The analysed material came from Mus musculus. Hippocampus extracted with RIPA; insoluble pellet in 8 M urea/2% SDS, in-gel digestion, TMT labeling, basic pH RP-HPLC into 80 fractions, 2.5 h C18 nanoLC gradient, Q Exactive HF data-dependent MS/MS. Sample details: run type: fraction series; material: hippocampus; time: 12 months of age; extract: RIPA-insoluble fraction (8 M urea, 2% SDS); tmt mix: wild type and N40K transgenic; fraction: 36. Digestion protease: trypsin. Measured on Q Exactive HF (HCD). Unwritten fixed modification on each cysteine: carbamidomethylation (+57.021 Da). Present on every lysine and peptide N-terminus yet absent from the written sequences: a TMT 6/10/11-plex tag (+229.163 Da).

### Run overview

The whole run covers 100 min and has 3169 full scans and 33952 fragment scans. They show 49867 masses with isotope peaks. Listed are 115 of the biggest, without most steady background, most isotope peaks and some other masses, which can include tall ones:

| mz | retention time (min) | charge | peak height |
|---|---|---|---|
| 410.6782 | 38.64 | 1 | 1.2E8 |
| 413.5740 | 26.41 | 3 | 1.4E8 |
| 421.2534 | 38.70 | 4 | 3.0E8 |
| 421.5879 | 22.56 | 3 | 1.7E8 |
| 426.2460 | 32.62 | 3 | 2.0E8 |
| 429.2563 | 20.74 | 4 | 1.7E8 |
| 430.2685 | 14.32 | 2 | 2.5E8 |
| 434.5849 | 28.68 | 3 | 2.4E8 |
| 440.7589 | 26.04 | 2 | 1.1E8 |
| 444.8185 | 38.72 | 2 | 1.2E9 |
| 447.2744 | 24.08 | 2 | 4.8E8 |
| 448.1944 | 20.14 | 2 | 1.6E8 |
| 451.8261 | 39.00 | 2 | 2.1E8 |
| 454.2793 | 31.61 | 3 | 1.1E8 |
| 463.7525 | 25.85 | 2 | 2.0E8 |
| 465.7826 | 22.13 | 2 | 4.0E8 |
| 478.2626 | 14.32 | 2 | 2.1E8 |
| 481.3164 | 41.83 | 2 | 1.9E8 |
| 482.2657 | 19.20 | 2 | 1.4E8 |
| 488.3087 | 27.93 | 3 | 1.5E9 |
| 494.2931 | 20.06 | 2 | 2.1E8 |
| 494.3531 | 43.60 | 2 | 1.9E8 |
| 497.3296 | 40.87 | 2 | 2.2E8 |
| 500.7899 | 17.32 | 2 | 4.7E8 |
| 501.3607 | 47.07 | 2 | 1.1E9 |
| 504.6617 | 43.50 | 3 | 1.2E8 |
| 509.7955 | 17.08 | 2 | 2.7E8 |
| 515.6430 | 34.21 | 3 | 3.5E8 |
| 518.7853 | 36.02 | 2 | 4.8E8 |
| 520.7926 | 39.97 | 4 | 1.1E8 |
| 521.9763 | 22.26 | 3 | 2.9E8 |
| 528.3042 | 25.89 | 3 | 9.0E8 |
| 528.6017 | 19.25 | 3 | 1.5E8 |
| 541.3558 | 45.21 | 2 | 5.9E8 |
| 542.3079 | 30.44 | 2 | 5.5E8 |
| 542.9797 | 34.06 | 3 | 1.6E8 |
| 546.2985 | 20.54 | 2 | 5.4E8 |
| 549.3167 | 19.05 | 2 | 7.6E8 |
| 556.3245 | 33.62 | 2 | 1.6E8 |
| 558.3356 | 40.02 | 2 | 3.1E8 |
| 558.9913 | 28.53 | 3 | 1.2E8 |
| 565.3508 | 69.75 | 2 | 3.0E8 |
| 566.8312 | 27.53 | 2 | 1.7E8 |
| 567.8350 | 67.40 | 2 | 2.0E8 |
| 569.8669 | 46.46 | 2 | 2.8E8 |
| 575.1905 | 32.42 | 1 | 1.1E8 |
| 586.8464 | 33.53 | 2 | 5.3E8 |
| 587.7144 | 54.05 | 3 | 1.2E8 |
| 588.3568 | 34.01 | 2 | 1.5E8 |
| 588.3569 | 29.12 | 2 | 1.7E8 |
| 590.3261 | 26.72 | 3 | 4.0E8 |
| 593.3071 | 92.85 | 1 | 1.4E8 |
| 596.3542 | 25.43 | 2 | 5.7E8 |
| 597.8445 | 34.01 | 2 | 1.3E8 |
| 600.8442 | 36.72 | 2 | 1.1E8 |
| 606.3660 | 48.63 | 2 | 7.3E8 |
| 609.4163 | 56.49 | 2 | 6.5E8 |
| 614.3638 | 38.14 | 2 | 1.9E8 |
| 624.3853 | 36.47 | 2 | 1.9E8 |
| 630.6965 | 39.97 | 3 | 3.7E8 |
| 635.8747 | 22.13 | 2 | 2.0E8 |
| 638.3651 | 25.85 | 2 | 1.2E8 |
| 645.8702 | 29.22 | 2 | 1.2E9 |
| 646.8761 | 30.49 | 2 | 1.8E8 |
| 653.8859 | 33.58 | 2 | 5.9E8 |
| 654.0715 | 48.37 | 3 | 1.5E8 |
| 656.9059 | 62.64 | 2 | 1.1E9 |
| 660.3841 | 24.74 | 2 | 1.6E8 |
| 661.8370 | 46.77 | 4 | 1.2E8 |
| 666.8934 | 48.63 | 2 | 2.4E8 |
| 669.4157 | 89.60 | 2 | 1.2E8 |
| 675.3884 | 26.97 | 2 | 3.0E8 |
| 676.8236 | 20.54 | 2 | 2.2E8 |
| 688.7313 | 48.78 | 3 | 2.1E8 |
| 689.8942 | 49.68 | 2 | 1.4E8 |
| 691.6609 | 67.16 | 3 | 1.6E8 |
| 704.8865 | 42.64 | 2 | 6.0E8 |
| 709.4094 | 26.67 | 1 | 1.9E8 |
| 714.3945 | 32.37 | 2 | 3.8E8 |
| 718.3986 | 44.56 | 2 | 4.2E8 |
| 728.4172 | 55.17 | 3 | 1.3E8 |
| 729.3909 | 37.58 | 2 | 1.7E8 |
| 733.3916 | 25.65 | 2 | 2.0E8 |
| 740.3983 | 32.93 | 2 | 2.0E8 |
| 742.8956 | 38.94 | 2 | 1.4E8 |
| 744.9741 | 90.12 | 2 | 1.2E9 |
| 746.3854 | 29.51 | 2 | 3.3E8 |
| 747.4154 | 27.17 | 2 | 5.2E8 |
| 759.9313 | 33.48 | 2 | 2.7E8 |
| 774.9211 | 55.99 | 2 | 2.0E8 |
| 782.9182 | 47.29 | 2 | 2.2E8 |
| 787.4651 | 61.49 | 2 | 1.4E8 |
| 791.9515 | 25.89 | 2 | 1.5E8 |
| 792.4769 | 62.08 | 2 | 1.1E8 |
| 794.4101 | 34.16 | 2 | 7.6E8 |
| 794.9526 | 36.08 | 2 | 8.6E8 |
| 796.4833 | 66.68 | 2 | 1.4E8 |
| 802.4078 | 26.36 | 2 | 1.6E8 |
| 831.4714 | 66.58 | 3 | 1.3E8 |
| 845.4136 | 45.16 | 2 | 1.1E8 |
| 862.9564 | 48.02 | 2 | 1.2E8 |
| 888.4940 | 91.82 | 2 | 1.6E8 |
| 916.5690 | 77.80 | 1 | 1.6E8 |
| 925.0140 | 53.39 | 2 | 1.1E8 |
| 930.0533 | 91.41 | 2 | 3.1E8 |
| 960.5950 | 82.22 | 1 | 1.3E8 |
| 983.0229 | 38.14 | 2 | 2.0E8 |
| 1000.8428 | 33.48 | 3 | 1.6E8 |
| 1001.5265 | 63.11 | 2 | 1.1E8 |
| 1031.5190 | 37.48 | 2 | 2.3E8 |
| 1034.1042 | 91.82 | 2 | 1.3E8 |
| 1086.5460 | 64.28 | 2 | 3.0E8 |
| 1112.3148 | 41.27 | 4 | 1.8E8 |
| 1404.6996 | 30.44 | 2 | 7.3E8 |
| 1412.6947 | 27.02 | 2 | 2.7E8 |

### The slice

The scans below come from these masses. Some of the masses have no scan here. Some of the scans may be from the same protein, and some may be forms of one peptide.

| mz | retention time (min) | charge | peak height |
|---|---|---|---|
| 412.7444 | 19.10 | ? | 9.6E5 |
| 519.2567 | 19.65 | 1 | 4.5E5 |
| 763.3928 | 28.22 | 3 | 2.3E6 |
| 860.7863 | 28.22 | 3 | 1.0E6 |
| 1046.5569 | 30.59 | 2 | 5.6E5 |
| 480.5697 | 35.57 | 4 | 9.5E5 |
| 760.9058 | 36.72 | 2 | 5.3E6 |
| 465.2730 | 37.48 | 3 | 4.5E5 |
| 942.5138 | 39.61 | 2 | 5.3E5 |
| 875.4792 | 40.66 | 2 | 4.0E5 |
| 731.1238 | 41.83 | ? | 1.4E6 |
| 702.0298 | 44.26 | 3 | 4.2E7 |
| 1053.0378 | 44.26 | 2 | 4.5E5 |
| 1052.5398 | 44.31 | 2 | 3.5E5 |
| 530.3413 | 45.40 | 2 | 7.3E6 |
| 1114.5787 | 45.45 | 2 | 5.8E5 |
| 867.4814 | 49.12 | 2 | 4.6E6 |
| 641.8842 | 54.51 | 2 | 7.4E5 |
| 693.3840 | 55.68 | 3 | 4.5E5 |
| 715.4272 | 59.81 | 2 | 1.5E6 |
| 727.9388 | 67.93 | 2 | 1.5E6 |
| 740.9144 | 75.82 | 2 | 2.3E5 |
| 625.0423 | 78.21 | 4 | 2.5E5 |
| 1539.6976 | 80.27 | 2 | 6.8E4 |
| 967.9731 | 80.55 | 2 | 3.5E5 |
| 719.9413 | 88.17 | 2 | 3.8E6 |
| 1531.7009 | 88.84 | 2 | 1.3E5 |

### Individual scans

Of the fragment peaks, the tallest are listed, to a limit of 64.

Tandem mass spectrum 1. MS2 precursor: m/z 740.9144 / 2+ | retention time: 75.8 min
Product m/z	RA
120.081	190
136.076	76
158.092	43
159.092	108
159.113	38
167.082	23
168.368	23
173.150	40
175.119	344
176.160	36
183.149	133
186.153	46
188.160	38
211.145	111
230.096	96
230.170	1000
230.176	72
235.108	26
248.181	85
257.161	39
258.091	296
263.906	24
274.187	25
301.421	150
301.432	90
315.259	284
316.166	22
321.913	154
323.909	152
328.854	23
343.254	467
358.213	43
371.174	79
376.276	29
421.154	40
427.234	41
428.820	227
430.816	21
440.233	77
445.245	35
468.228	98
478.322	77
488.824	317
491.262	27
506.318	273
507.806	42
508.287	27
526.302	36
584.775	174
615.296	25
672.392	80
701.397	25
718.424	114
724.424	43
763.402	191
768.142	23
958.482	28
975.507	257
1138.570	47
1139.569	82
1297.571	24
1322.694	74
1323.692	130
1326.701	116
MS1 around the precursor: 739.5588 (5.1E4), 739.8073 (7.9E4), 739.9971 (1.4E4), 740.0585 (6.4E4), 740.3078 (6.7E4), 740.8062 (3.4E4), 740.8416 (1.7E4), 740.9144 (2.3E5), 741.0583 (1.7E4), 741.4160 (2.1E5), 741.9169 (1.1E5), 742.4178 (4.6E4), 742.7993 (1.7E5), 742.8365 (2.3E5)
Candidates, best first:
  LYPCPLFSVR (0.99)
Peak assignments:
175.12 → y1
274.19 → y2
508.29 → y4
718.42 → y6
975.51 → y8
1138.57 → y9
343.25 → b1
506.32 → b2
763.40 → b4
158.09 → y1-17
257.16 → y2-17
491.26 → y4-17
701.40 → y6-17
958.48 → y8-17
315.26 → a1
478.32 → a2
358.21 → int. PLF
371.17 → int. CPL
421.15 → int. YPC
445.25 → int. PLFS
468.23 → int. PCPL
615.30 → int. PCPLF
120.08 → imm F
136.08 → imm Y
230.17 → cleaved tag

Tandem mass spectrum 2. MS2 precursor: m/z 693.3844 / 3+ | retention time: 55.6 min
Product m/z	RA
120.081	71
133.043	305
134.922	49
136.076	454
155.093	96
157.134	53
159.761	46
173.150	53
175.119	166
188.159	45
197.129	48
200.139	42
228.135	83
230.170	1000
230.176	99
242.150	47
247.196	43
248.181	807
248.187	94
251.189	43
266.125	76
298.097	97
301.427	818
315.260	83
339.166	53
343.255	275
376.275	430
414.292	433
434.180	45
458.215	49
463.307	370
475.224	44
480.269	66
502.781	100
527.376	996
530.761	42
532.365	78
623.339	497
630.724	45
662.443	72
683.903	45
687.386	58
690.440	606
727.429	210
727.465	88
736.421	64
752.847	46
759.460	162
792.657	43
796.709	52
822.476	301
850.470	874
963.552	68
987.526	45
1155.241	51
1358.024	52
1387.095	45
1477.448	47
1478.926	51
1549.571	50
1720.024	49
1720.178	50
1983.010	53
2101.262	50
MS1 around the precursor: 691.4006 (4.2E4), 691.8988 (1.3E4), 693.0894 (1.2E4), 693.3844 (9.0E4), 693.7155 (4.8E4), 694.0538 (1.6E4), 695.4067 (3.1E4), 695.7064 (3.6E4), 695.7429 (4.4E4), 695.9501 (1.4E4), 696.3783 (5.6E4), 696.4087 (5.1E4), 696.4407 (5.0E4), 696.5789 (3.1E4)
Candidates, best first:
  IALYCHQLNICSK (0.99)
Peak assignments:
376.28 → y1
463.31 → y2
623.34 → y3
736.42 → y4
963.55 → y6
343.26 → b1
414.29 → b2
527.38 → b3
690.44 → b4
850.47 → b5
987.53 → b6
315.26 → a1
662.44 → a4
822.48 → a5
200.14 → int. LN-28
228.14 → int. LN
242.15 → int. QL
266.13 → int. HQ
298.10 → int. CH
133.04 → imm C(cam)
136.08 → imm Y
230.17 → cleaved tag

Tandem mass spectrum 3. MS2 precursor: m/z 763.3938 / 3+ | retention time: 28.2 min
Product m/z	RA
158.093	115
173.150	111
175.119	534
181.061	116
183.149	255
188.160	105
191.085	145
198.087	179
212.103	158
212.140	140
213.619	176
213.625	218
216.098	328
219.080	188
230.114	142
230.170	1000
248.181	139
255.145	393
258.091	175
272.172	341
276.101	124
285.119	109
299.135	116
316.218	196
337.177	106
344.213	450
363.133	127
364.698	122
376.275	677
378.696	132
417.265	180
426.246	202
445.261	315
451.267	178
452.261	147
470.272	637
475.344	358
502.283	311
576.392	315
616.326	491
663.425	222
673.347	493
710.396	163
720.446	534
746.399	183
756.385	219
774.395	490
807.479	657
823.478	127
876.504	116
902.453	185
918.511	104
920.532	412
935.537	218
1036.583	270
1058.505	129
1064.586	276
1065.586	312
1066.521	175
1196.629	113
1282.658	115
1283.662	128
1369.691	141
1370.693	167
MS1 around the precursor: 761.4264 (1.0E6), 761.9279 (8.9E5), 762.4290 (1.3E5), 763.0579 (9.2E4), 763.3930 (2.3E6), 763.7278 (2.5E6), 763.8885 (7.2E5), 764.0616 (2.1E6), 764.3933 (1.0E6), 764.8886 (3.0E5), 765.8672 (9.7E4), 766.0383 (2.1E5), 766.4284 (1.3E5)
Candidates, best first:
  NTGNGTQSSMGSPLTRPTPR (0.99)
Peak assignments:
175.12 → y1
272.17 → y2
470.27 → y4
344.21 → b1
445.26 → b2
502.28 → b3
616.33 → b4
673.35 → b5
774.40 → b6
902.45 → b7
158.09 → y1-17
255.15 → y2-17
452.26 → y4-18
710.40 → y6-17
823.48 → y7-17
920.53 → y8-17
1064.59 → y10-17
1282.66 → y12-17
1369.69 → y13-17
756.39 → b6-18
1058.51 → b9-18
316.22 → a1
417.27 → a2
746.40 → a6
191.09 → int. SM-28
198.09 → int. QS-18
212.10 → int. TQ-18
216.10 → int. QS
219.08 → int. SM
230.11 → int. TQ
258.09 → int. SMG-18
276.10 → int. SMG
363.13 → int. SSMG
230.17 → cleaved tag
1065.59 → y10-17+i
1283.66 → y12-17+i
1370.69 → y13-17+i

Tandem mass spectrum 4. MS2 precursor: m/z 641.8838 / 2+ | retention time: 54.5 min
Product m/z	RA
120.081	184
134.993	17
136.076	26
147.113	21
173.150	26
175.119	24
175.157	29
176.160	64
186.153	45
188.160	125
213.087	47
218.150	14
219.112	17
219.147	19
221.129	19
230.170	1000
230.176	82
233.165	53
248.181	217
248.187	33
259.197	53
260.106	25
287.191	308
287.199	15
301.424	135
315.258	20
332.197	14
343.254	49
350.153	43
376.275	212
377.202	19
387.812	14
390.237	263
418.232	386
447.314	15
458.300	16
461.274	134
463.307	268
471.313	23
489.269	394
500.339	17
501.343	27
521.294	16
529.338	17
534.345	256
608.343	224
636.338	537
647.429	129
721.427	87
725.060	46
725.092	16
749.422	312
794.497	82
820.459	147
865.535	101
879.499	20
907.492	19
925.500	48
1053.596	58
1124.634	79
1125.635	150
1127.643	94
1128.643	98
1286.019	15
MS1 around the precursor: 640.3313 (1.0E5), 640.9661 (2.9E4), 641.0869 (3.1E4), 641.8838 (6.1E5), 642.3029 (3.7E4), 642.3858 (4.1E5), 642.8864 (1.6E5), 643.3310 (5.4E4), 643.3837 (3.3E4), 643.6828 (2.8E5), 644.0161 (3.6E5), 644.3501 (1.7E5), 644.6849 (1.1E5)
Candidates, best first:
  GMAFLASK (0.99)
Peak assignments:
376.28 → y1
463.31 → y2
534.35 → y3
647.43 → y4
794.50 → y5
865.54 → y6
287.19 → b1
418.23 → b2
489.27 → b3
636.34 → b4
749.42 → b5
820.46 → b6
907.49 → b7
259.20 → a1
390.24 → a2
461.27 → a3
608.34 → a4
721.43 → a5
879.50 → a7
219.11 → int. AF
332.20 → int. AFL
350.15 → int. MAF
120.08 → imm F
230.17 → cleaved tag

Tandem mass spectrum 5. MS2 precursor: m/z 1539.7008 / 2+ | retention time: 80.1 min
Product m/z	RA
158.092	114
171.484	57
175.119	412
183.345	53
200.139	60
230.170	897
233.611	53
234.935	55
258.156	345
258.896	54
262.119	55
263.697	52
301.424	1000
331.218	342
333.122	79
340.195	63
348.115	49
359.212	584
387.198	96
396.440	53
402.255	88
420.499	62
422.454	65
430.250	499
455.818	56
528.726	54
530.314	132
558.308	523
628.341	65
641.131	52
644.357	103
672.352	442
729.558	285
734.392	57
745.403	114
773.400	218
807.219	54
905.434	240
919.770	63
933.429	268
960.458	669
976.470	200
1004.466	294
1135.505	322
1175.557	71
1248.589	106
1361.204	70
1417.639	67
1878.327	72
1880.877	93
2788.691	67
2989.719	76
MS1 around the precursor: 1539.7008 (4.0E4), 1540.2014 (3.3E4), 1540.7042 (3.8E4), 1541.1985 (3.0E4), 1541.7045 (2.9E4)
Candidates, best first:
  EAQNTCAMLTTFNEVDM[Oxidation]SNIQEMR (0.70)
  EAQNTCAMLTTFNEVDMSNIQEM[Oxidation]R (0.20)
Localization is not certain.
Peak assignments under the best match:
175.12 → y1
359.21 → b1
430.25 → b2
558.31 → b3
672.35 → b4
773.40 → b5
933.43 → b6
1004.47 → b7
1135.51 → b8
1248.59 → b9
158.09 → y1-17
960.46 → y8-64
1417.64 → y12-64
331.22 → a1
402.26 → a2
530.31 → a3
644.36 → a4
745.40 → a5
905.43 → a6
976.47 → a7
262.12 → int. FN
333.12 → int. TCA
230.17 → cleaved tag

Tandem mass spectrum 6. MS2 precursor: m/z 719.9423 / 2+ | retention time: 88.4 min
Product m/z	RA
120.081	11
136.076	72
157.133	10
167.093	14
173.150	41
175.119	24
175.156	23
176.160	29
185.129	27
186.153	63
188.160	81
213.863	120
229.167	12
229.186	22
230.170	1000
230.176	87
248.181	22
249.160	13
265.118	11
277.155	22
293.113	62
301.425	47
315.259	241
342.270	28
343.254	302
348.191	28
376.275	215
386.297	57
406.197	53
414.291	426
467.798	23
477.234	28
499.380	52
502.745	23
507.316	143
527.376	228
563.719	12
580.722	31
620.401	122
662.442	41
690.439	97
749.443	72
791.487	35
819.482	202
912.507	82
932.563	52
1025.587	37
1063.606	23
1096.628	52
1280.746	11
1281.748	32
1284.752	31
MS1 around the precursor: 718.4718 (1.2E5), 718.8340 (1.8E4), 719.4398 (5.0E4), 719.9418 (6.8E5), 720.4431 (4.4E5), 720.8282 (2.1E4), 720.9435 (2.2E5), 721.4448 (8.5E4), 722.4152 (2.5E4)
Candidates, best first:
  IALYELMK (0.99)
Peak assignments:
376.28 → y1
507.32 → y2
620.40 → y3
749.44 → y4
912.51 → y5
1025.59 → y6
1096.63 → y7
343.25 → b1
414.29 → b2
527.38 → b3
690.44 → b4
819.48 → b5
932.56 → b6
1063.61 → b7
315.26 → a1
386.30 → a2
499.38 → a3
662.44 → a4
791.49 → a5
157.13 → int. AL-28
185.13 → int. AL
249.16 → int. LY-28
265.12 → int. YE-28
277.16 → int. LY
293.11 → int. YE
348.19 → int. ALY
406.20 → int. LYE
477.23 → int. ALYE
136.08 → imm Y
230.17 → cleaved tag

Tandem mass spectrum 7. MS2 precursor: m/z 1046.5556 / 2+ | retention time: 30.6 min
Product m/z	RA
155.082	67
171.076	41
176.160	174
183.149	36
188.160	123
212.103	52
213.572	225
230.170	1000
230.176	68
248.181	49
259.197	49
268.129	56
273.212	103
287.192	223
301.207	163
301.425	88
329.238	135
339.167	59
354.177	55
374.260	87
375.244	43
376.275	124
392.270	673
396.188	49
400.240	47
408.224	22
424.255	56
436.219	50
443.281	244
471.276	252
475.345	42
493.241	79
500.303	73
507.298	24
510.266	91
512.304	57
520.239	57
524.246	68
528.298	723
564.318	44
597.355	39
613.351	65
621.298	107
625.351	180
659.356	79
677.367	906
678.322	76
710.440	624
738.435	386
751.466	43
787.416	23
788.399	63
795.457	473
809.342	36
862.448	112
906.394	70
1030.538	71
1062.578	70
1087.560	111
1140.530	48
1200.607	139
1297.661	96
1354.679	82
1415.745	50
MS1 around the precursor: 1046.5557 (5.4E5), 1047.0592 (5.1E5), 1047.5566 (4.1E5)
Candidates, best first: unassigned

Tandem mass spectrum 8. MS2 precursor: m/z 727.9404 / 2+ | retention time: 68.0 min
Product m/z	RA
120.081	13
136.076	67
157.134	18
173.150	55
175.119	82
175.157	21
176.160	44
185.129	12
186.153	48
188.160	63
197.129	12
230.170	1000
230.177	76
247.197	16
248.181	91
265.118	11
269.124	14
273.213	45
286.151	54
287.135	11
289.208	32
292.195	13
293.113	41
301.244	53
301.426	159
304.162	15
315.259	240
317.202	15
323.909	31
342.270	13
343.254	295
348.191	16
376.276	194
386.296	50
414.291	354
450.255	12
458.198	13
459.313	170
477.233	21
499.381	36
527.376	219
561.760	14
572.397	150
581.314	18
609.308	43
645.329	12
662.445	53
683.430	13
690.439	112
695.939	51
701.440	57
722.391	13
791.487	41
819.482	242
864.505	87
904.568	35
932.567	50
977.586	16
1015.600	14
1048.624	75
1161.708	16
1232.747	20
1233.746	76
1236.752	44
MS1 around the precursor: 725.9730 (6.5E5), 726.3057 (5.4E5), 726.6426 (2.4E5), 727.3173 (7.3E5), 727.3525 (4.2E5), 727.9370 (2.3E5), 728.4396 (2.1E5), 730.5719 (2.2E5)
Relative to scan 6, the neutral mass is about 16.00 Da heavier. Recurring here: that scan's b1, b2, b3, b4, b5, b6 and y1.
Candidates, best first:
  IALYELM[Oxidation]K (0.99)
Peak assignments:
376.28 → y1
343.25 → b1
414.29 → b2
527.38 → b3
690.44 → b4
819.48 → b5
932.57 → b6
459.31 → y2-64
572.40 → y3-64
701.44 → y4-64
864.51 → y5-64
977.59 → y6-64
1048.62 → y7-64
1015.60 → b7-64
315.26 → a1
386.30 → a2
499.38 → a3
662.45 → a4
791.49 → a5
904.57 → a6
695.94 → p-64^2
348.19 → int. ALY
477.23 → int. ALYE
136.08 → imm Y
230.17 → cleaved tag

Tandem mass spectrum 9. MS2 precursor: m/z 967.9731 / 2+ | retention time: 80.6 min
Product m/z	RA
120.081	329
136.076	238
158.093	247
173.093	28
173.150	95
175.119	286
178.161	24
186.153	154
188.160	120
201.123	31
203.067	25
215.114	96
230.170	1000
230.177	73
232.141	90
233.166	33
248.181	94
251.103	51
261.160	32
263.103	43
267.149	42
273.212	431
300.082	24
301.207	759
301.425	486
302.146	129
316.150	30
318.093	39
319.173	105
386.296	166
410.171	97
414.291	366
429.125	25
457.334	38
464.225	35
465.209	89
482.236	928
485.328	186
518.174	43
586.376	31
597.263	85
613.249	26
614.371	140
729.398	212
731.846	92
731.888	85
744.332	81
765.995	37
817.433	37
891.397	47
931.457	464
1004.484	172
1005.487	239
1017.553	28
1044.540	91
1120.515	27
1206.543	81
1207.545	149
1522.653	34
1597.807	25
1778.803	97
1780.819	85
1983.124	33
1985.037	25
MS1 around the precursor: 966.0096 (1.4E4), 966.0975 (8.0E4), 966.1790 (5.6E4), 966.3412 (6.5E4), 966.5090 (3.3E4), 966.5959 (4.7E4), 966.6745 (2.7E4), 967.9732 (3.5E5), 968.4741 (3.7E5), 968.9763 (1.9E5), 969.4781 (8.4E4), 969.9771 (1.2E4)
Candidates, best first:
  ALAEDSDIFFDYSGR (0.99)
Peak assignments:
175.12 → y1
232.14 → y2
319.17 → y3
482.24 → y4
597.26 → y5
744.33 → y6
891.40 → y7
1004.48 → y8
1206.54 → y10
301.21 → b1
414.29 → b2
485.33 → b3
614.37 → b4
729.40 → b5
931.46 → b7
1044.54 → b8
158.09 → y1-17
215.11 → y2-17
302.15 → y3-17
464.23 → y4-18
465.21 → y4-17
273.21 → a1
386.30 → a2
457.33 → a3
586.38 → a4
203.07 → int. DS
233.17 → int. IF-28
251.10 → int. YS
261.16 → int. IF
263.10 → int. FD
300.08 → int. DSD-18
316.15 → int. SDI
318.09 → int. DSD
410.17 → int. FFD
120.08 → imm F
136.08 → imm Y
230.17 → cleaved tag

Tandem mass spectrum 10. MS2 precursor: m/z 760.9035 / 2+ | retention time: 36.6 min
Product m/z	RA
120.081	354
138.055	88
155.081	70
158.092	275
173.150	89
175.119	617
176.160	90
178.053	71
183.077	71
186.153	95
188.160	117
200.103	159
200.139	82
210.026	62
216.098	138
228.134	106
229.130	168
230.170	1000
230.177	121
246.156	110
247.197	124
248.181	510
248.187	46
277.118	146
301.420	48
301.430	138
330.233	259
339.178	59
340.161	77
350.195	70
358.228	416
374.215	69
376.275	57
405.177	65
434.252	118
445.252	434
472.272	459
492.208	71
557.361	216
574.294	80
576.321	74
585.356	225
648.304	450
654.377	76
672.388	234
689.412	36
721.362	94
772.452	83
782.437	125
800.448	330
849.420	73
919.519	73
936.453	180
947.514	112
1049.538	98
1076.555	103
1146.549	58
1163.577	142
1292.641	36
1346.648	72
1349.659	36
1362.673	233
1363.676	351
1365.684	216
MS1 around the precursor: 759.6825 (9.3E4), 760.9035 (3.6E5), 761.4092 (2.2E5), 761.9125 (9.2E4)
Candidates, best first:
  QNLSQFEAQAR (0.99)
Peak assignments:
175.12 → y1
246.16 → y2
374.22 → y3
445.25 → y4
574.29 → y5
721.36 → y6
849.42 → y7
936.45 → y8
1049.54 → y9
1163.58 → y10
358.23 → b1
472.27 → b2
585.36 → b3
672.39 → b4
800.45 → b5
947.51 → b6
1076.56 → b7
158.09 → y1-17
229.13 → y2-17
1146.55 → y10-17
654.38 → b4-18
782.44 → b5-18
330.23 → a1
557.36 → a3
772.45 → a5
919.52 → a6
200.10 → int. AQ
200.14 → int. NL-28
216.10 → int. SQ
228.13 → int. NL
277.12 → int. FE
405.18 → int. QFE
492.21 → int. SQFE
120.08 → imm F
230.17 → cleaved tag

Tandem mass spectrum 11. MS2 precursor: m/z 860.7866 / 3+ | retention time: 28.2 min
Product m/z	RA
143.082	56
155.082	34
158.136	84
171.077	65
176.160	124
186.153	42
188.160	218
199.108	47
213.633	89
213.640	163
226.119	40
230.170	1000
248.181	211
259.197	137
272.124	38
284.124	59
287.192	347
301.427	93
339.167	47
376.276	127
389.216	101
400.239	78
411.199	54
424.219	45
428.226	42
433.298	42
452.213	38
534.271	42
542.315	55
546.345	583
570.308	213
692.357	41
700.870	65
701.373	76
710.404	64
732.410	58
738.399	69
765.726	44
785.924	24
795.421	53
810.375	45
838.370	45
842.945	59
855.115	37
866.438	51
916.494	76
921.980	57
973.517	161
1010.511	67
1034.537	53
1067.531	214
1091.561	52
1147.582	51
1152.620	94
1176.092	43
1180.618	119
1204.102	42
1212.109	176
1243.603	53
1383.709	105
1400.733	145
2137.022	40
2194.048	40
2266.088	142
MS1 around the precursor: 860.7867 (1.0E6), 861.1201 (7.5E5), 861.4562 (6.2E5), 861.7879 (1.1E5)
Candidates, best first:
  GP[Oxidation]P[Oxidation]GPAGTNGIP[Oxidation]GTRGPSGEP[Oxidation]GK (0.75)
Peak assignments:
376.28 → y1
433.30 → y2
546.35 → y3
732.41 → y5
916.49 → y7
973.52 → y8
1400.73 → y12
700.87 → y12^2
785.92 → y14^2
842.95 → y15^2
921.98 → y17^2
1034.54 → y20^2
1147.58 → y22^2
287.19 → b1
400.24 → b2
570.31 → b4
738.40 → b6
795.42 → b7
1010.51 → b9
1067.53 → b10
1180.62 → b11
1383.71 → y12-17
692.36 → y12-17^2
259.20 → a1
542.32 → a4
710.40 → a6
1152.62 → a11
855.12 → p-17^3
143.08 → int. P[Oxidation]G-28
155.08 → int. GP
171.08 → int. P[Oxidation]G
226.12 → int. GPA
272.12 → int. P[Oxidation]GT
284.12 → int. P[Oxidation]P[Oxidation]G
339.17 → int. P[Oxidation]GPA
428.23 → int. P[Oxidation]GTR
452.21 → int. P[Oxidation]P[Oxidation]GPA
230.17 → cleaved tag
701.37 → y12^2+i

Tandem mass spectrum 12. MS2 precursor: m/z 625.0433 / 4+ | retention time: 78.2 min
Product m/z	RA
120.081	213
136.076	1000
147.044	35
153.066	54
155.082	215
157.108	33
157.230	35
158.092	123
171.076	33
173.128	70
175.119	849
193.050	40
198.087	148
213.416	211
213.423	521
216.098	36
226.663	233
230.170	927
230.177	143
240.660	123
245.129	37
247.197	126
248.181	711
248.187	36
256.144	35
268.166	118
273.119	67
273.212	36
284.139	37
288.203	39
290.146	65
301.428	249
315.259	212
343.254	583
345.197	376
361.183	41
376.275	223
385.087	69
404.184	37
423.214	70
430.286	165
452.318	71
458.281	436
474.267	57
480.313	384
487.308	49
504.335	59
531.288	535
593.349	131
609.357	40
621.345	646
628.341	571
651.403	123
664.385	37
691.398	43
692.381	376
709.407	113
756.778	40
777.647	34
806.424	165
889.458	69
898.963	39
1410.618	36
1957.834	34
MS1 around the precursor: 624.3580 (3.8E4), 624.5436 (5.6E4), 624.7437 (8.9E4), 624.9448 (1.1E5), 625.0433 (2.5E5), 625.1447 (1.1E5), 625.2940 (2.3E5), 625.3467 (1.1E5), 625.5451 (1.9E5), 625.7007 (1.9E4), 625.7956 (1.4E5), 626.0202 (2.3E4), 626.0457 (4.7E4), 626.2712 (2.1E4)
Candidates, best first: no confident match

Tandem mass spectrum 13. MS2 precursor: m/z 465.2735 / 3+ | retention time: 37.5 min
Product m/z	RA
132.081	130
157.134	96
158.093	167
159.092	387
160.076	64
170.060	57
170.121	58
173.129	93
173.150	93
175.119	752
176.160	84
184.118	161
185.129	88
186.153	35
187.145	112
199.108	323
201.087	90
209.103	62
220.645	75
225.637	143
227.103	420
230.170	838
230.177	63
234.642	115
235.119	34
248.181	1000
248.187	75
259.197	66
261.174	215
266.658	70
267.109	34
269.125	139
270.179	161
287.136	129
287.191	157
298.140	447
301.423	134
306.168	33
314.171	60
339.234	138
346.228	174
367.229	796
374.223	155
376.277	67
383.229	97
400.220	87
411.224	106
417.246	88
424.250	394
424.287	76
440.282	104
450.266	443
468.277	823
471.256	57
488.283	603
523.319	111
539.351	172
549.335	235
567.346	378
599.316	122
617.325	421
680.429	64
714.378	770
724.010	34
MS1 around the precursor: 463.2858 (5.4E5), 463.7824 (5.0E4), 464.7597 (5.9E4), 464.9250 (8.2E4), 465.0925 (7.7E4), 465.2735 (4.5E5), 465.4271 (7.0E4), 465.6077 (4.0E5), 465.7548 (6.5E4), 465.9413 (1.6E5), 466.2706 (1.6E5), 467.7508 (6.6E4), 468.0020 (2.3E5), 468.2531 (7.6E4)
Candidates, best first:
  HTVLPEALER (0.99)
Peak assignments:
175.12 → y1
417.25 → y3
488.28 → y4
617.33 → y5
714.38 → y6
367.23 → b1
184.12 → b1^2
468.28 → b2
234.64 → b2^2
567.35 → b3
680.43 → b4
158.09 → y1-17
287.14 → y2-17
400.22 → y3-17
471.26 → y4-17
599.32 → y5-18
450.27 → b2-18
225.64 → b2-18^2
549.34 → b3-18
339.23 → a1
440.28 → a2
539.35 → a3
157.13 → int. AL-28
185.13 → int. AL
199.11 → int. PE-28
201.09 → int. EA
227.10 → int. PE
298.14 → int. PEA
314.17 → int. EAL
411.22 → int. LPEA
230.17 → cleaved tag

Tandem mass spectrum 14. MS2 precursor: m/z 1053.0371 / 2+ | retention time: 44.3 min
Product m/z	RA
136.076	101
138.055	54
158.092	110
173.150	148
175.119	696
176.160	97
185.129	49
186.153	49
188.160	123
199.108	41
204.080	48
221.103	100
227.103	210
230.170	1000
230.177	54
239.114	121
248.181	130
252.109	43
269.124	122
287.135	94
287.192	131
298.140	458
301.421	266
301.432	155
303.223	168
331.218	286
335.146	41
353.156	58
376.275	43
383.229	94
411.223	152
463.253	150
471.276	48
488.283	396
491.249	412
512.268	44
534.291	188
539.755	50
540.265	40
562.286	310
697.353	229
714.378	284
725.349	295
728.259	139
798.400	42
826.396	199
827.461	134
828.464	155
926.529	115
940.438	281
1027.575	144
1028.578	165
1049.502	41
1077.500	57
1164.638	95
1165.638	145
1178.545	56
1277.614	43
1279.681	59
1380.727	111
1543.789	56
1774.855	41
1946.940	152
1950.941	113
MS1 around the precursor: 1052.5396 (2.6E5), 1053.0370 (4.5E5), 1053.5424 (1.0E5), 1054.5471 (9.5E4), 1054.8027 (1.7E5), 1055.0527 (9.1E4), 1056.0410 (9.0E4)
Candidates, best first:
  TCAYTNHTVLPEALER picked at isotope +1 (0.90)
Peak assignments:
175.12 → y1
488.28 → y4
714.38 → y6
827.46 → y7
926.53 → y8
1027.58 → y9
1164.64 → y10
331.22 → b1
491.25 → b2
562.29 → b3
725.35 → b4
826.40 → b5
940.44 → b6
1077.50 → b7
1178.55 → b8
1277.61 → b9
158.09 → y1-17
287.14 → y2-17
697.35 → y6-17
303.22 → a1
463.25 → a2
534.29 → a3
798.40 → a5
1049.50 → a7
185.13 → int. AL
199.11 → int. PE-28
221.10 → int. HT-18
227.10 → int. PE
239.11 → int. HT
252.11 → int. NH
298.14 → int. PEA
335.15 → int. TNH-18
353.16 → int. TNH
411.22 → int. LPEA
540.27 → int. PEALE
136.08 → imm Y
230.17 → cleaved tag
828.46 → y7+i
1028.58 → y9+i
1165.64 → y10+i

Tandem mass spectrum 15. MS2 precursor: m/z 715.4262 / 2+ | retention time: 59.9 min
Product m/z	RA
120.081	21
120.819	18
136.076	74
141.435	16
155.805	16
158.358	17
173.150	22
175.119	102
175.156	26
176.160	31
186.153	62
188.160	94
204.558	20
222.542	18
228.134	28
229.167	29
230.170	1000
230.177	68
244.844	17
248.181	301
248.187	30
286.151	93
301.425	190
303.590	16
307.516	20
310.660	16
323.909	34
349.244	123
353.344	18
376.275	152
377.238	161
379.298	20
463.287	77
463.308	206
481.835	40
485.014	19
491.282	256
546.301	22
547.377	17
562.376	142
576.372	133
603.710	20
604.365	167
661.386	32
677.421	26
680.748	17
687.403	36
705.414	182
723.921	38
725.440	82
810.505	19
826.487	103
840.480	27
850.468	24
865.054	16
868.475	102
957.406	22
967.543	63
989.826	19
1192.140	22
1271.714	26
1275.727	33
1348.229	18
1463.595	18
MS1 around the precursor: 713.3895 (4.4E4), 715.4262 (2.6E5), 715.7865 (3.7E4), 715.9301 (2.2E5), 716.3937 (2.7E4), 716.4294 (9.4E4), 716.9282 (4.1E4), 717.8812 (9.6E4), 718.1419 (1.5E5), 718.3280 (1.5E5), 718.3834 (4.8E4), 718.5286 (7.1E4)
Candidates, best first:
  FNLTYVSK (0.99)
Peak assignments:
376.28 → y1
463.31 → y2
562.38 → y3
725.44 → y4
826.49 → y5
377.24 → b1
491.28 → b2
604.37 → b3
705.41 → b4
868.48 → b5
967.54 → b6
687.40 → b4-18
850.47 → b5-18
349.24 → a1
463.29 → a2
576.37 → a3
677.42 → a4
840.48 → a5
228.13 → int. NL
120.08 → imm F
136.08 → imm Y
230.17 → cleaved tag

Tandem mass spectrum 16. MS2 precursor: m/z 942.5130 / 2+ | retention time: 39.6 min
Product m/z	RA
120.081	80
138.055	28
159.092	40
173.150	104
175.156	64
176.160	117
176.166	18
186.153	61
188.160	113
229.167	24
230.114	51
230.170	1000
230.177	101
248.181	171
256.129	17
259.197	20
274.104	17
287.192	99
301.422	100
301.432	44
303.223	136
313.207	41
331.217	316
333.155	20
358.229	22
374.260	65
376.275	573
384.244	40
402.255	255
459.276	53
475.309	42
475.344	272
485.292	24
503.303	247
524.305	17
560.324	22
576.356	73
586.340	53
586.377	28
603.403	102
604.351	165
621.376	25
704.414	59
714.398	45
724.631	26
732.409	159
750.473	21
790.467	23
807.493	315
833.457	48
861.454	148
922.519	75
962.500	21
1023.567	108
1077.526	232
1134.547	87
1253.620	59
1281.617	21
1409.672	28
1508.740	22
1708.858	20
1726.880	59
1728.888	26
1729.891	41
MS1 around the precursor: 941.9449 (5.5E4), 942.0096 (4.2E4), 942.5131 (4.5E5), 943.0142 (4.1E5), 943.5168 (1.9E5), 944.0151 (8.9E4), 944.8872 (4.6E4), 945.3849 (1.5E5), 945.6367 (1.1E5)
Candidates, best first:
  TATTQETDGFQVK (0.99)
Peak assignments:
376.28 → y1
475.34 → y2
603.40 → y3
750.47 → y4
807.49 → y5
922.52 → y6
1023.57 → y7
331.22 → b1
402.26 → b2
503.30 → b3
604.35 → b4
732.41 → b5
861.45 → b6
962.50 → b7
1077.53 → b8
1134.55 → b9
1281.62 → b10
1409.67 → b11
1508.74 → b12
586.38 → y3-17
790.47 → y5-17
384.24 → b2-18
485.29 → b3-18
586.34 → b4-18
714.40 → b5-18
303.22 → a1
374.26 → a2
475.31 → a3
576.36 → a4
704.41 → a5
833.46 → a6
1253.62 → a10
230.11 → int. TQ
274.10 → int. TDG
333.16 → int. GFQ
120.08 → imm F
230.17 → cleaved tag

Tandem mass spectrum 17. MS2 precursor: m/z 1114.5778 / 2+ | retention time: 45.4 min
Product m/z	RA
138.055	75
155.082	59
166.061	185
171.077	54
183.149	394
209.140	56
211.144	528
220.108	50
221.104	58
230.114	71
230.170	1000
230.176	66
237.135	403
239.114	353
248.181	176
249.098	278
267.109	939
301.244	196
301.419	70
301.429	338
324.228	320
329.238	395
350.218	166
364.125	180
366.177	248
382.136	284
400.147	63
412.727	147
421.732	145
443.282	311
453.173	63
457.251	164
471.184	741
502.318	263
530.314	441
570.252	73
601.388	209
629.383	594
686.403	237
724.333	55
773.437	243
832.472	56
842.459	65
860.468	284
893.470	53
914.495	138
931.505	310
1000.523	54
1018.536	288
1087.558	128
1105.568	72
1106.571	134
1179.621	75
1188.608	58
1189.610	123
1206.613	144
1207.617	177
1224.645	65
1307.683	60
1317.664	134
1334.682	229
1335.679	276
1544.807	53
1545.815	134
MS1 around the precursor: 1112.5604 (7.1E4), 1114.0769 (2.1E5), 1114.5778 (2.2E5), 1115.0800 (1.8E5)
Candidates, best first:
  VNSVGSSASSTQPLLVHEDA picked at isotope +1 (0.99)
Peak assignments:
471.18 → y4
570.25 → y5
893.47 → y8
329.24 → b1
443.28 → b2
530.31 → b3
629.38 → b4
686.40 → b5
773.44 → b6
860.47 → b7
931.51 → b8
1018.54 → b9
1105.57 → b10
1206.61 → b11
1334.68 → b12
1544.81 → b14
453.17 → y4-18
842.46 → b7-18
1000.52 → b9-18
1087.56 → b10-18
1188.61 → b11-18
301.24 → a1
502.32 → a3
601.39 → a4
832.47 → a7
183.15 → int. PL-28
209.14 → int. VH-28
211.14 → int. PL
230.11 → int. TQ
237.14 → int. VH
239.11 → int. HE-28
249.10 → int. HE-18
267.11 → int. HE
324.23 → int. PLL
350.22 → int. LVH
364.13 → int. HED-18
366.18 → int. VHE
382.14 → int. HED
230.17 → cleaved tag
1106.57 → b10+i
1189.61 → b11-18+i
1207.62 → b11+i
1335.68 → b12+i
1545.82 → b14+i

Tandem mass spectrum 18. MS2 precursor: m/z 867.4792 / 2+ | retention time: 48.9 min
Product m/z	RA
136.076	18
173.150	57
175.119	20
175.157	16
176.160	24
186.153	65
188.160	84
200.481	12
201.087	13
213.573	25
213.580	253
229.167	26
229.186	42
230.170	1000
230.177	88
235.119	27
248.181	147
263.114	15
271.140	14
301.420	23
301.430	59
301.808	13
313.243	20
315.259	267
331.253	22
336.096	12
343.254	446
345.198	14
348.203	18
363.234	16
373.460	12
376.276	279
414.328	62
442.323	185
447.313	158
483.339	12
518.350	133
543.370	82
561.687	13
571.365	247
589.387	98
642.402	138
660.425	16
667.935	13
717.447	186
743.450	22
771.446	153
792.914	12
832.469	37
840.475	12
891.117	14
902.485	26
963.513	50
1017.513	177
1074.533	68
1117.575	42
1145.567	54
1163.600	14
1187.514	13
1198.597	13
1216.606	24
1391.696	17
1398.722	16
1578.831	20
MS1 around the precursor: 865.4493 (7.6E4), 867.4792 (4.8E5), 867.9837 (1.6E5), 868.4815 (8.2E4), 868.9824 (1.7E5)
Candidates, best first:
  LVEAEMDGAAAAK (0.99)
Peak assignments:
376.28 → y1
447.31 → y2
518.35 → y3
589.39 → y4
660.43 → y5
717.45 → y6
832.47 → y7
963.51 → y8
1163.60 → y10
1391.70 → y12
343.25 → b1
442.32 → b2
571.37 → b3
642.40 → b4
771.45 → b5
902.49 → b6
1017.51 → b7
1074.53 → b8
1145.57 → b9
1216.61 → b10
1198.60 → b10-18
315.26 → a1
414.33 → a2
543.37 → a3
743.45 → a5
1117.58 → a9
201.09 → int. EA
271.14 → int. GAAA
230.17 → cleaved tag

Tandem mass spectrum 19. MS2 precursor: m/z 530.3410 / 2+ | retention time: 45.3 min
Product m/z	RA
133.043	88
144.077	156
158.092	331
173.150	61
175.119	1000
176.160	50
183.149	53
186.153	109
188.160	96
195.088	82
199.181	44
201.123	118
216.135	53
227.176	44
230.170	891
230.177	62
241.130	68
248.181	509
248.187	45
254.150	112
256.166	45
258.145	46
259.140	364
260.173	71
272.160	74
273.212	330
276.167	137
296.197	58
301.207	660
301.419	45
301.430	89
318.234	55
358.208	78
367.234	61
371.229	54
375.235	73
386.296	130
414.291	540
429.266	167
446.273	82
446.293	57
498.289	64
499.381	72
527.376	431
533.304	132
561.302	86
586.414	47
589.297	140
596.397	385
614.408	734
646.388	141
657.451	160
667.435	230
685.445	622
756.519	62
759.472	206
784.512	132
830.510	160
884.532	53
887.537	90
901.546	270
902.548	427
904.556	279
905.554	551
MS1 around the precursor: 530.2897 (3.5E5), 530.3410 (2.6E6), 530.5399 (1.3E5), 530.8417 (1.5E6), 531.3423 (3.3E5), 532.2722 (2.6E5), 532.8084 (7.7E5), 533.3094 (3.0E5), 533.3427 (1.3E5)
Candidates, best first:
  ALLSAVTR (0.99)
Peak assignments:
175.12 → y1
276.17 → y2
375.24 → y3
446.27 → y4
533.30 → y5
646.39 → y6
759.47 → y7
301.21 → b1
414.29 → b2
527.38 → b3
614.41 → b4
685.45 → b5
784.51 → b6
158.09 → y1-17
259.14 → y2-17
358.21 → y3-17
596.40 → b4-18
667.44 → b5-18
273.21 → a1
386.30 → a2
499.38 → a3
586.41 → a4
657.45 → a5
756.52 → a6
199.18 → int. LL-28
201.12 → int. LS
227.18 → int. LL
254.15 → int. LSA-18
258.15 → int. SAV
272.16 → int. LSA
371.23 → int. LSAV
230.17 → cleaved tag

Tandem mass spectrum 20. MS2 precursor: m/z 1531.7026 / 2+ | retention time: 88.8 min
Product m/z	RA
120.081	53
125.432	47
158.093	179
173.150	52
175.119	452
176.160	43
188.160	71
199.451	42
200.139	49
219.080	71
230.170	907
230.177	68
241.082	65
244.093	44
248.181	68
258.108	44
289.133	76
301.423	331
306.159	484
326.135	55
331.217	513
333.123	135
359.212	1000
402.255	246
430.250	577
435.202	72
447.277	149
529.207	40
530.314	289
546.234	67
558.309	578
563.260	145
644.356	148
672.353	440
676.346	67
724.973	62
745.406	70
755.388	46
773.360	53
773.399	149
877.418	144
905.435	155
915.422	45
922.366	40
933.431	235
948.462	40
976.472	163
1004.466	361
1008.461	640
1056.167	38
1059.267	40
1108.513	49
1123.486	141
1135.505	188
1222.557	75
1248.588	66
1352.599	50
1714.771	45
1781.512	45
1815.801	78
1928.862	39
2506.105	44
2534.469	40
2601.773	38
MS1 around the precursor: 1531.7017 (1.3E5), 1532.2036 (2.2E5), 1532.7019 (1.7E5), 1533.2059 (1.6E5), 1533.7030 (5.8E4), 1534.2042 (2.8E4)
Candidates, best first:
  EAQNTCAMLTTFNEVDMSNIQEMR (0.99)
Peak assignments:
175.12 → y1
306.16 → y2
435.20 → y3
563.26 → y4
676.35 → y5
877.42 → y7
1008.46 → y8
1123.49 → y9
1222.56 → y10
1352.60 → y23^2
359.21 → b1
430.25 → b2
558.31 → b3
672.35 → b4
773.40 → b5
933.43 → b6
1004.47 → b7
1135.51 → b8
1248.59 → b9
158.09 → y1-17
289.13 → y2-17
546.23 → y4-17
773.36 → y6-17
755.39 → b5-18
915.42 → b6-18
331.22 → a1
402.26 → a2
530.31 → a3
644.36 → a4
745.41 → a5
905.44 → a6
976.47 → a7
219.08 → int. MS
244.09 → int. NE
258.11 → int. QE
333.12 → int. TCA
120.08 → imm F
230.17 → cleaved tag

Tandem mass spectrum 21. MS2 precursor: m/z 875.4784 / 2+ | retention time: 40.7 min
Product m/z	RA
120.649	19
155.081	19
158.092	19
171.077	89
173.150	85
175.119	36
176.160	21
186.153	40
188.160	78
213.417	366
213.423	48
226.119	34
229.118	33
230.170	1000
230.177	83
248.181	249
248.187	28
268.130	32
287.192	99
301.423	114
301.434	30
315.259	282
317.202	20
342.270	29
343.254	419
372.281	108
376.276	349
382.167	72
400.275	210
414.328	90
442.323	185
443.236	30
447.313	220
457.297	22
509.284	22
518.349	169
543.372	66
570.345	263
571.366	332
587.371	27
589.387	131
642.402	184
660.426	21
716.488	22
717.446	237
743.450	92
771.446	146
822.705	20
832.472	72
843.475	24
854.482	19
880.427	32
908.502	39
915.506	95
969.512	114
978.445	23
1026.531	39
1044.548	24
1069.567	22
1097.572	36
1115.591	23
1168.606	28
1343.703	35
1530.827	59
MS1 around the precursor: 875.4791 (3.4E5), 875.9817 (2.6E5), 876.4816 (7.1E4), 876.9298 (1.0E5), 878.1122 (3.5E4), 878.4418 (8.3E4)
Against scan 18, this peptide measures about 16.00 Da heavier. Recurring here: that scan's b5, y1, y2, y3, y4, y5, y6 and y7.
Candidates, best first:
  LVEAEM[Oxidation]DGAAAAK (0.99)
Peak assignments:
376.28 → y1
447.31 → y2
518.35 → y3
589.39 → y4
660.43 → y5
717.45 → y6
832.47 → y7
343.25 → b1
442.32 → b2
571.37 → b3
642.40 → b4
771.45 → b5
915.51 → y8-64
1044.55 → y9-64
1115.59 → y10-64
1343.70 → y12-64
854.48 → b6-64
969.51 → b7-64
1026.53 → b8-64
1097.57 → b9-64
1168.61 → b10-64
315.26 → a1
414.33 → a2
543.37 → a3
743.45 → a5
843.48 → p-64^2
229.12 → int. VE
230.17 → cleaved tag

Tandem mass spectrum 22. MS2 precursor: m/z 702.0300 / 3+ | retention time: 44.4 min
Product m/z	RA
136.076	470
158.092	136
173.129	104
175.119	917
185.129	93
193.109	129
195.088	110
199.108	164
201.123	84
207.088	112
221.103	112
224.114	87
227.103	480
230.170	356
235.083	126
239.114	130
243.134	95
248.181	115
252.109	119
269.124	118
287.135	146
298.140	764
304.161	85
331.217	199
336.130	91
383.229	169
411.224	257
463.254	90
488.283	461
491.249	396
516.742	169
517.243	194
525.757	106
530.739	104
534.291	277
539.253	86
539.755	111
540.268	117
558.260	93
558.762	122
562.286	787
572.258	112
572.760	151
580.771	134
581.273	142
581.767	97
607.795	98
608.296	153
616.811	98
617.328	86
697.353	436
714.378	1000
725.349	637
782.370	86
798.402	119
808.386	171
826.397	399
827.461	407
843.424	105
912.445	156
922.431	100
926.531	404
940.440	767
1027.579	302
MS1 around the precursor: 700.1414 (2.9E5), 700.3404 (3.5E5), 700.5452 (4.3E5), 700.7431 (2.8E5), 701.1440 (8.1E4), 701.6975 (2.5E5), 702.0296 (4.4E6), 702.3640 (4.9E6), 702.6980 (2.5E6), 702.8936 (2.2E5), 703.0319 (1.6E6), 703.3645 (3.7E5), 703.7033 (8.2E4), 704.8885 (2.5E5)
Relative to scan 13, the neutral mass is about 710.27 Da heavier. The peaks in common include that scan's y1, y4, y5 and y6. Shifted by that mass, divided by the ion's charge: that scan's b1^2 to 539.25 (b7^2 here).
Candidates, best first:
  TCAYTNHTVLPEALER (0.99)
Peak assignments:
175.12 → y1
304.16 → y2
488.28 → y4
617.33 → y5
714.38 → y6
827.46 → y7
926.53 → y8
1027.58 → y9
331.22 → b1
491.25 → b2
562.29 → b3
725.35 → b4
826.40 → b5
940.44 → b6
539.25 → b7^2
158.09 → y1-17
287.14 → y2-17
697.35 → y6-17
808.39 → b5-18
922.43 → b6-18
530.74 → b7-17^2
580.77 → b8-18^2
463.25 → a2
534.29 → a3
798.40 → a5
912.45 → a6
173.13 → int. TV-28
185.13 → int. AL
199.11 → int. PE-28
201.12 → int. TV
221.10 → int. HT-18
224.11 → int. NH-28
227.10 → int. PE
239.11 → int. HT
243.13 → int. LE
252.11 → int. NH
298.14 → int. PEA
411.22 → int. LPEA
540.27 → int. PEALE
136.08 → imm Y
230.17 → cleaved tag
539.76 → b7^2+i
581.27 → b8-18^2+i

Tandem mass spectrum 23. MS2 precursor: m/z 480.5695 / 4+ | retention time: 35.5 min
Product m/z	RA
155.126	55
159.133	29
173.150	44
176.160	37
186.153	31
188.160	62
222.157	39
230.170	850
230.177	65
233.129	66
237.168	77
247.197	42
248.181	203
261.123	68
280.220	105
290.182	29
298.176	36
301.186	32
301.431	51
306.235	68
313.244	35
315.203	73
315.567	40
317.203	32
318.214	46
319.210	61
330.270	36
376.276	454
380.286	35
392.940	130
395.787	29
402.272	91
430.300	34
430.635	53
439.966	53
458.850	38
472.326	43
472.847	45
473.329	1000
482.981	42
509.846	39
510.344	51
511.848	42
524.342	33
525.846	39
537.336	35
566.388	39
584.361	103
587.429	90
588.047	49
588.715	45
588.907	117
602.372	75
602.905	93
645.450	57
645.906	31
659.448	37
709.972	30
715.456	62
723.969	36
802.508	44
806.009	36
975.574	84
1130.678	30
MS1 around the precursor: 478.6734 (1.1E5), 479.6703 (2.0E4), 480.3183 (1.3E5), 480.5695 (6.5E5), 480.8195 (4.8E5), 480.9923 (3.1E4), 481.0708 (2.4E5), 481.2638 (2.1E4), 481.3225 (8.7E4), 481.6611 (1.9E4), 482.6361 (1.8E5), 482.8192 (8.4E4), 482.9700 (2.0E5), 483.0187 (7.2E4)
Candidates, best first:
  KKPYLEPK (0.99)
Peak assignments:
376.28 → y1
473.33 → y2
237.17 → y2^2
602.37 → y3
715.46 → y4
975.57 → y6
587.43 → b1
472.85 → b2^2
315.57 → b2^3
602.91 → b4^2
402.27 → b4^3
659.45 → b5^2
439.97 → b5^3
723.97 → b6^2
482.98 → b6^3
584.36 → y3-18
233.13 → int. PY-28
261.12 → int. PY
230.17 → cleaved tag

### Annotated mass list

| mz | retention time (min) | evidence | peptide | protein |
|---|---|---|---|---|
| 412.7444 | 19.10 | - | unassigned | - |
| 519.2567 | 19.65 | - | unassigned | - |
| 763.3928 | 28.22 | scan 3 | NTGNGTQSSMGSPLTRPTPR | Clasp2 |
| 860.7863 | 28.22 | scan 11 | GP[Oxidation]P[Oxidation]GPAGTNGIP[Oxidation]GTRGPSGEP[Oxidation]GK (uncertain) | Col3a1, if the peptide is right |
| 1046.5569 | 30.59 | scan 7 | unassigned | - |
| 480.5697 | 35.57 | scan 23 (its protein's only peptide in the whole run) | KKPYLEPK | Usp4 (rests on one peptide) |
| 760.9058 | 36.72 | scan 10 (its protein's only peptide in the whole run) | QNLSQFEAQAR | Cpsf7 (rests on one peptide) |
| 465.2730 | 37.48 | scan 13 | HTVLPEALER | Pygb (or a close relative) |
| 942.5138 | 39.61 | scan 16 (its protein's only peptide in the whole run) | TATTQETDGFQVK | Smarcd1 (rests on one peptide) |
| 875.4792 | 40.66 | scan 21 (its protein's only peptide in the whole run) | LVEAEM[Oxidation]DGAAAAK | Odf2 (rests on one peptide) |
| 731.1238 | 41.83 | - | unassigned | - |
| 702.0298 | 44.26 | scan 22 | TCAYTNHTVLPEALER | Pygb (or a close relative) |
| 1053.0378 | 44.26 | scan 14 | TCAYTNHTVLPEALER picked at isotope +1 | Pygb (or a close relative) |
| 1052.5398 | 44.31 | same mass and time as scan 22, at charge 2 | TCAYTNHTVLPEALER | Pygb (or a close relative) |
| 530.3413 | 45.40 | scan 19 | ALLSAVTR | Ctnna1 (or a close relative) |
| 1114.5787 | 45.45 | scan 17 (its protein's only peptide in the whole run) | VNSVGSSASSTQPLLVHEDA picked at isotope +1 | Kit (rests on one peptide) |
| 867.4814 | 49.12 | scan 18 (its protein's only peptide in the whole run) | LVEAEMDGAAAAK | Odf2 (rests on one peptide) |
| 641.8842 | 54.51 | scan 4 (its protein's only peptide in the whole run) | GMAFLASK | Kit (or a close relative) (rests on one peptide) |
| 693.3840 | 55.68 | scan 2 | IALYCHQLNICSK | Ctnna1 (or a close relative) |
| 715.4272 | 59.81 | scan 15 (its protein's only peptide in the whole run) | FNLTYVSK | Tars3 (rests on one peptide) |
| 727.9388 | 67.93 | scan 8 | IALYELM[Oxidation]K | Clasp2 |
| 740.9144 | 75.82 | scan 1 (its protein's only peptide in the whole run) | LYPCPLFSVR | Zfyve9 (rests on one peptide) |
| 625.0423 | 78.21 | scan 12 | unassigned | - |
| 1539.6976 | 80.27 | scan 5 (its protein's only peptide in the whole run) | EAQNTCAMLTTFNEVDM[Oxidation]SNIQEMR (site uncertain) | Dlst (rests on one peptide) |
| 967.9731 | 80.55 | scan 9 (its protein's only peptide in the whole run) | ALAEDSDIFFDYSGR | Dync1i1 (rests on one peptide) |
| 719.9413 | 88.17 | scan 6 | IALYELMK | Clasp2 |
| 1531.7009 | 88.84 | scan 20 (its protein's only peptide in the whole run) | EAQNTCAMLTTFNEVDMSNIQEMR | Dlst (rests on one peptide) |

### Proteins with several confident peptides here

- Scans 2 and 19: 2 peptides of Catenin alpha-1 (Ctnna1, P26231). These scans cover residues 130-137 and 783-795 of its 906 residues. Each could also come from a close relative.
- Scans 3, 6 and 8: 2 peptides of CLIP-associating protein 2 (Clasp2, Q8BRT1). These scans cover residues 873-892 and 1071-1078 of its 1286 residues.
- Scans 4 and 17: 2 peptides of Mast/stem cell growth factor receptor Kit (Kit, P05532). These scans cover residues 781-788 and 960-979 of its 979 residues. 1 of the peptides could also come from a close relative.
- Scans 13, 14 and 22: 2 peptides of Glycogen phosphorylase, brain form (Pygb, Q8CI94). These scans cover residues 372-387 of its 843 residues. Each could also come from a close relative.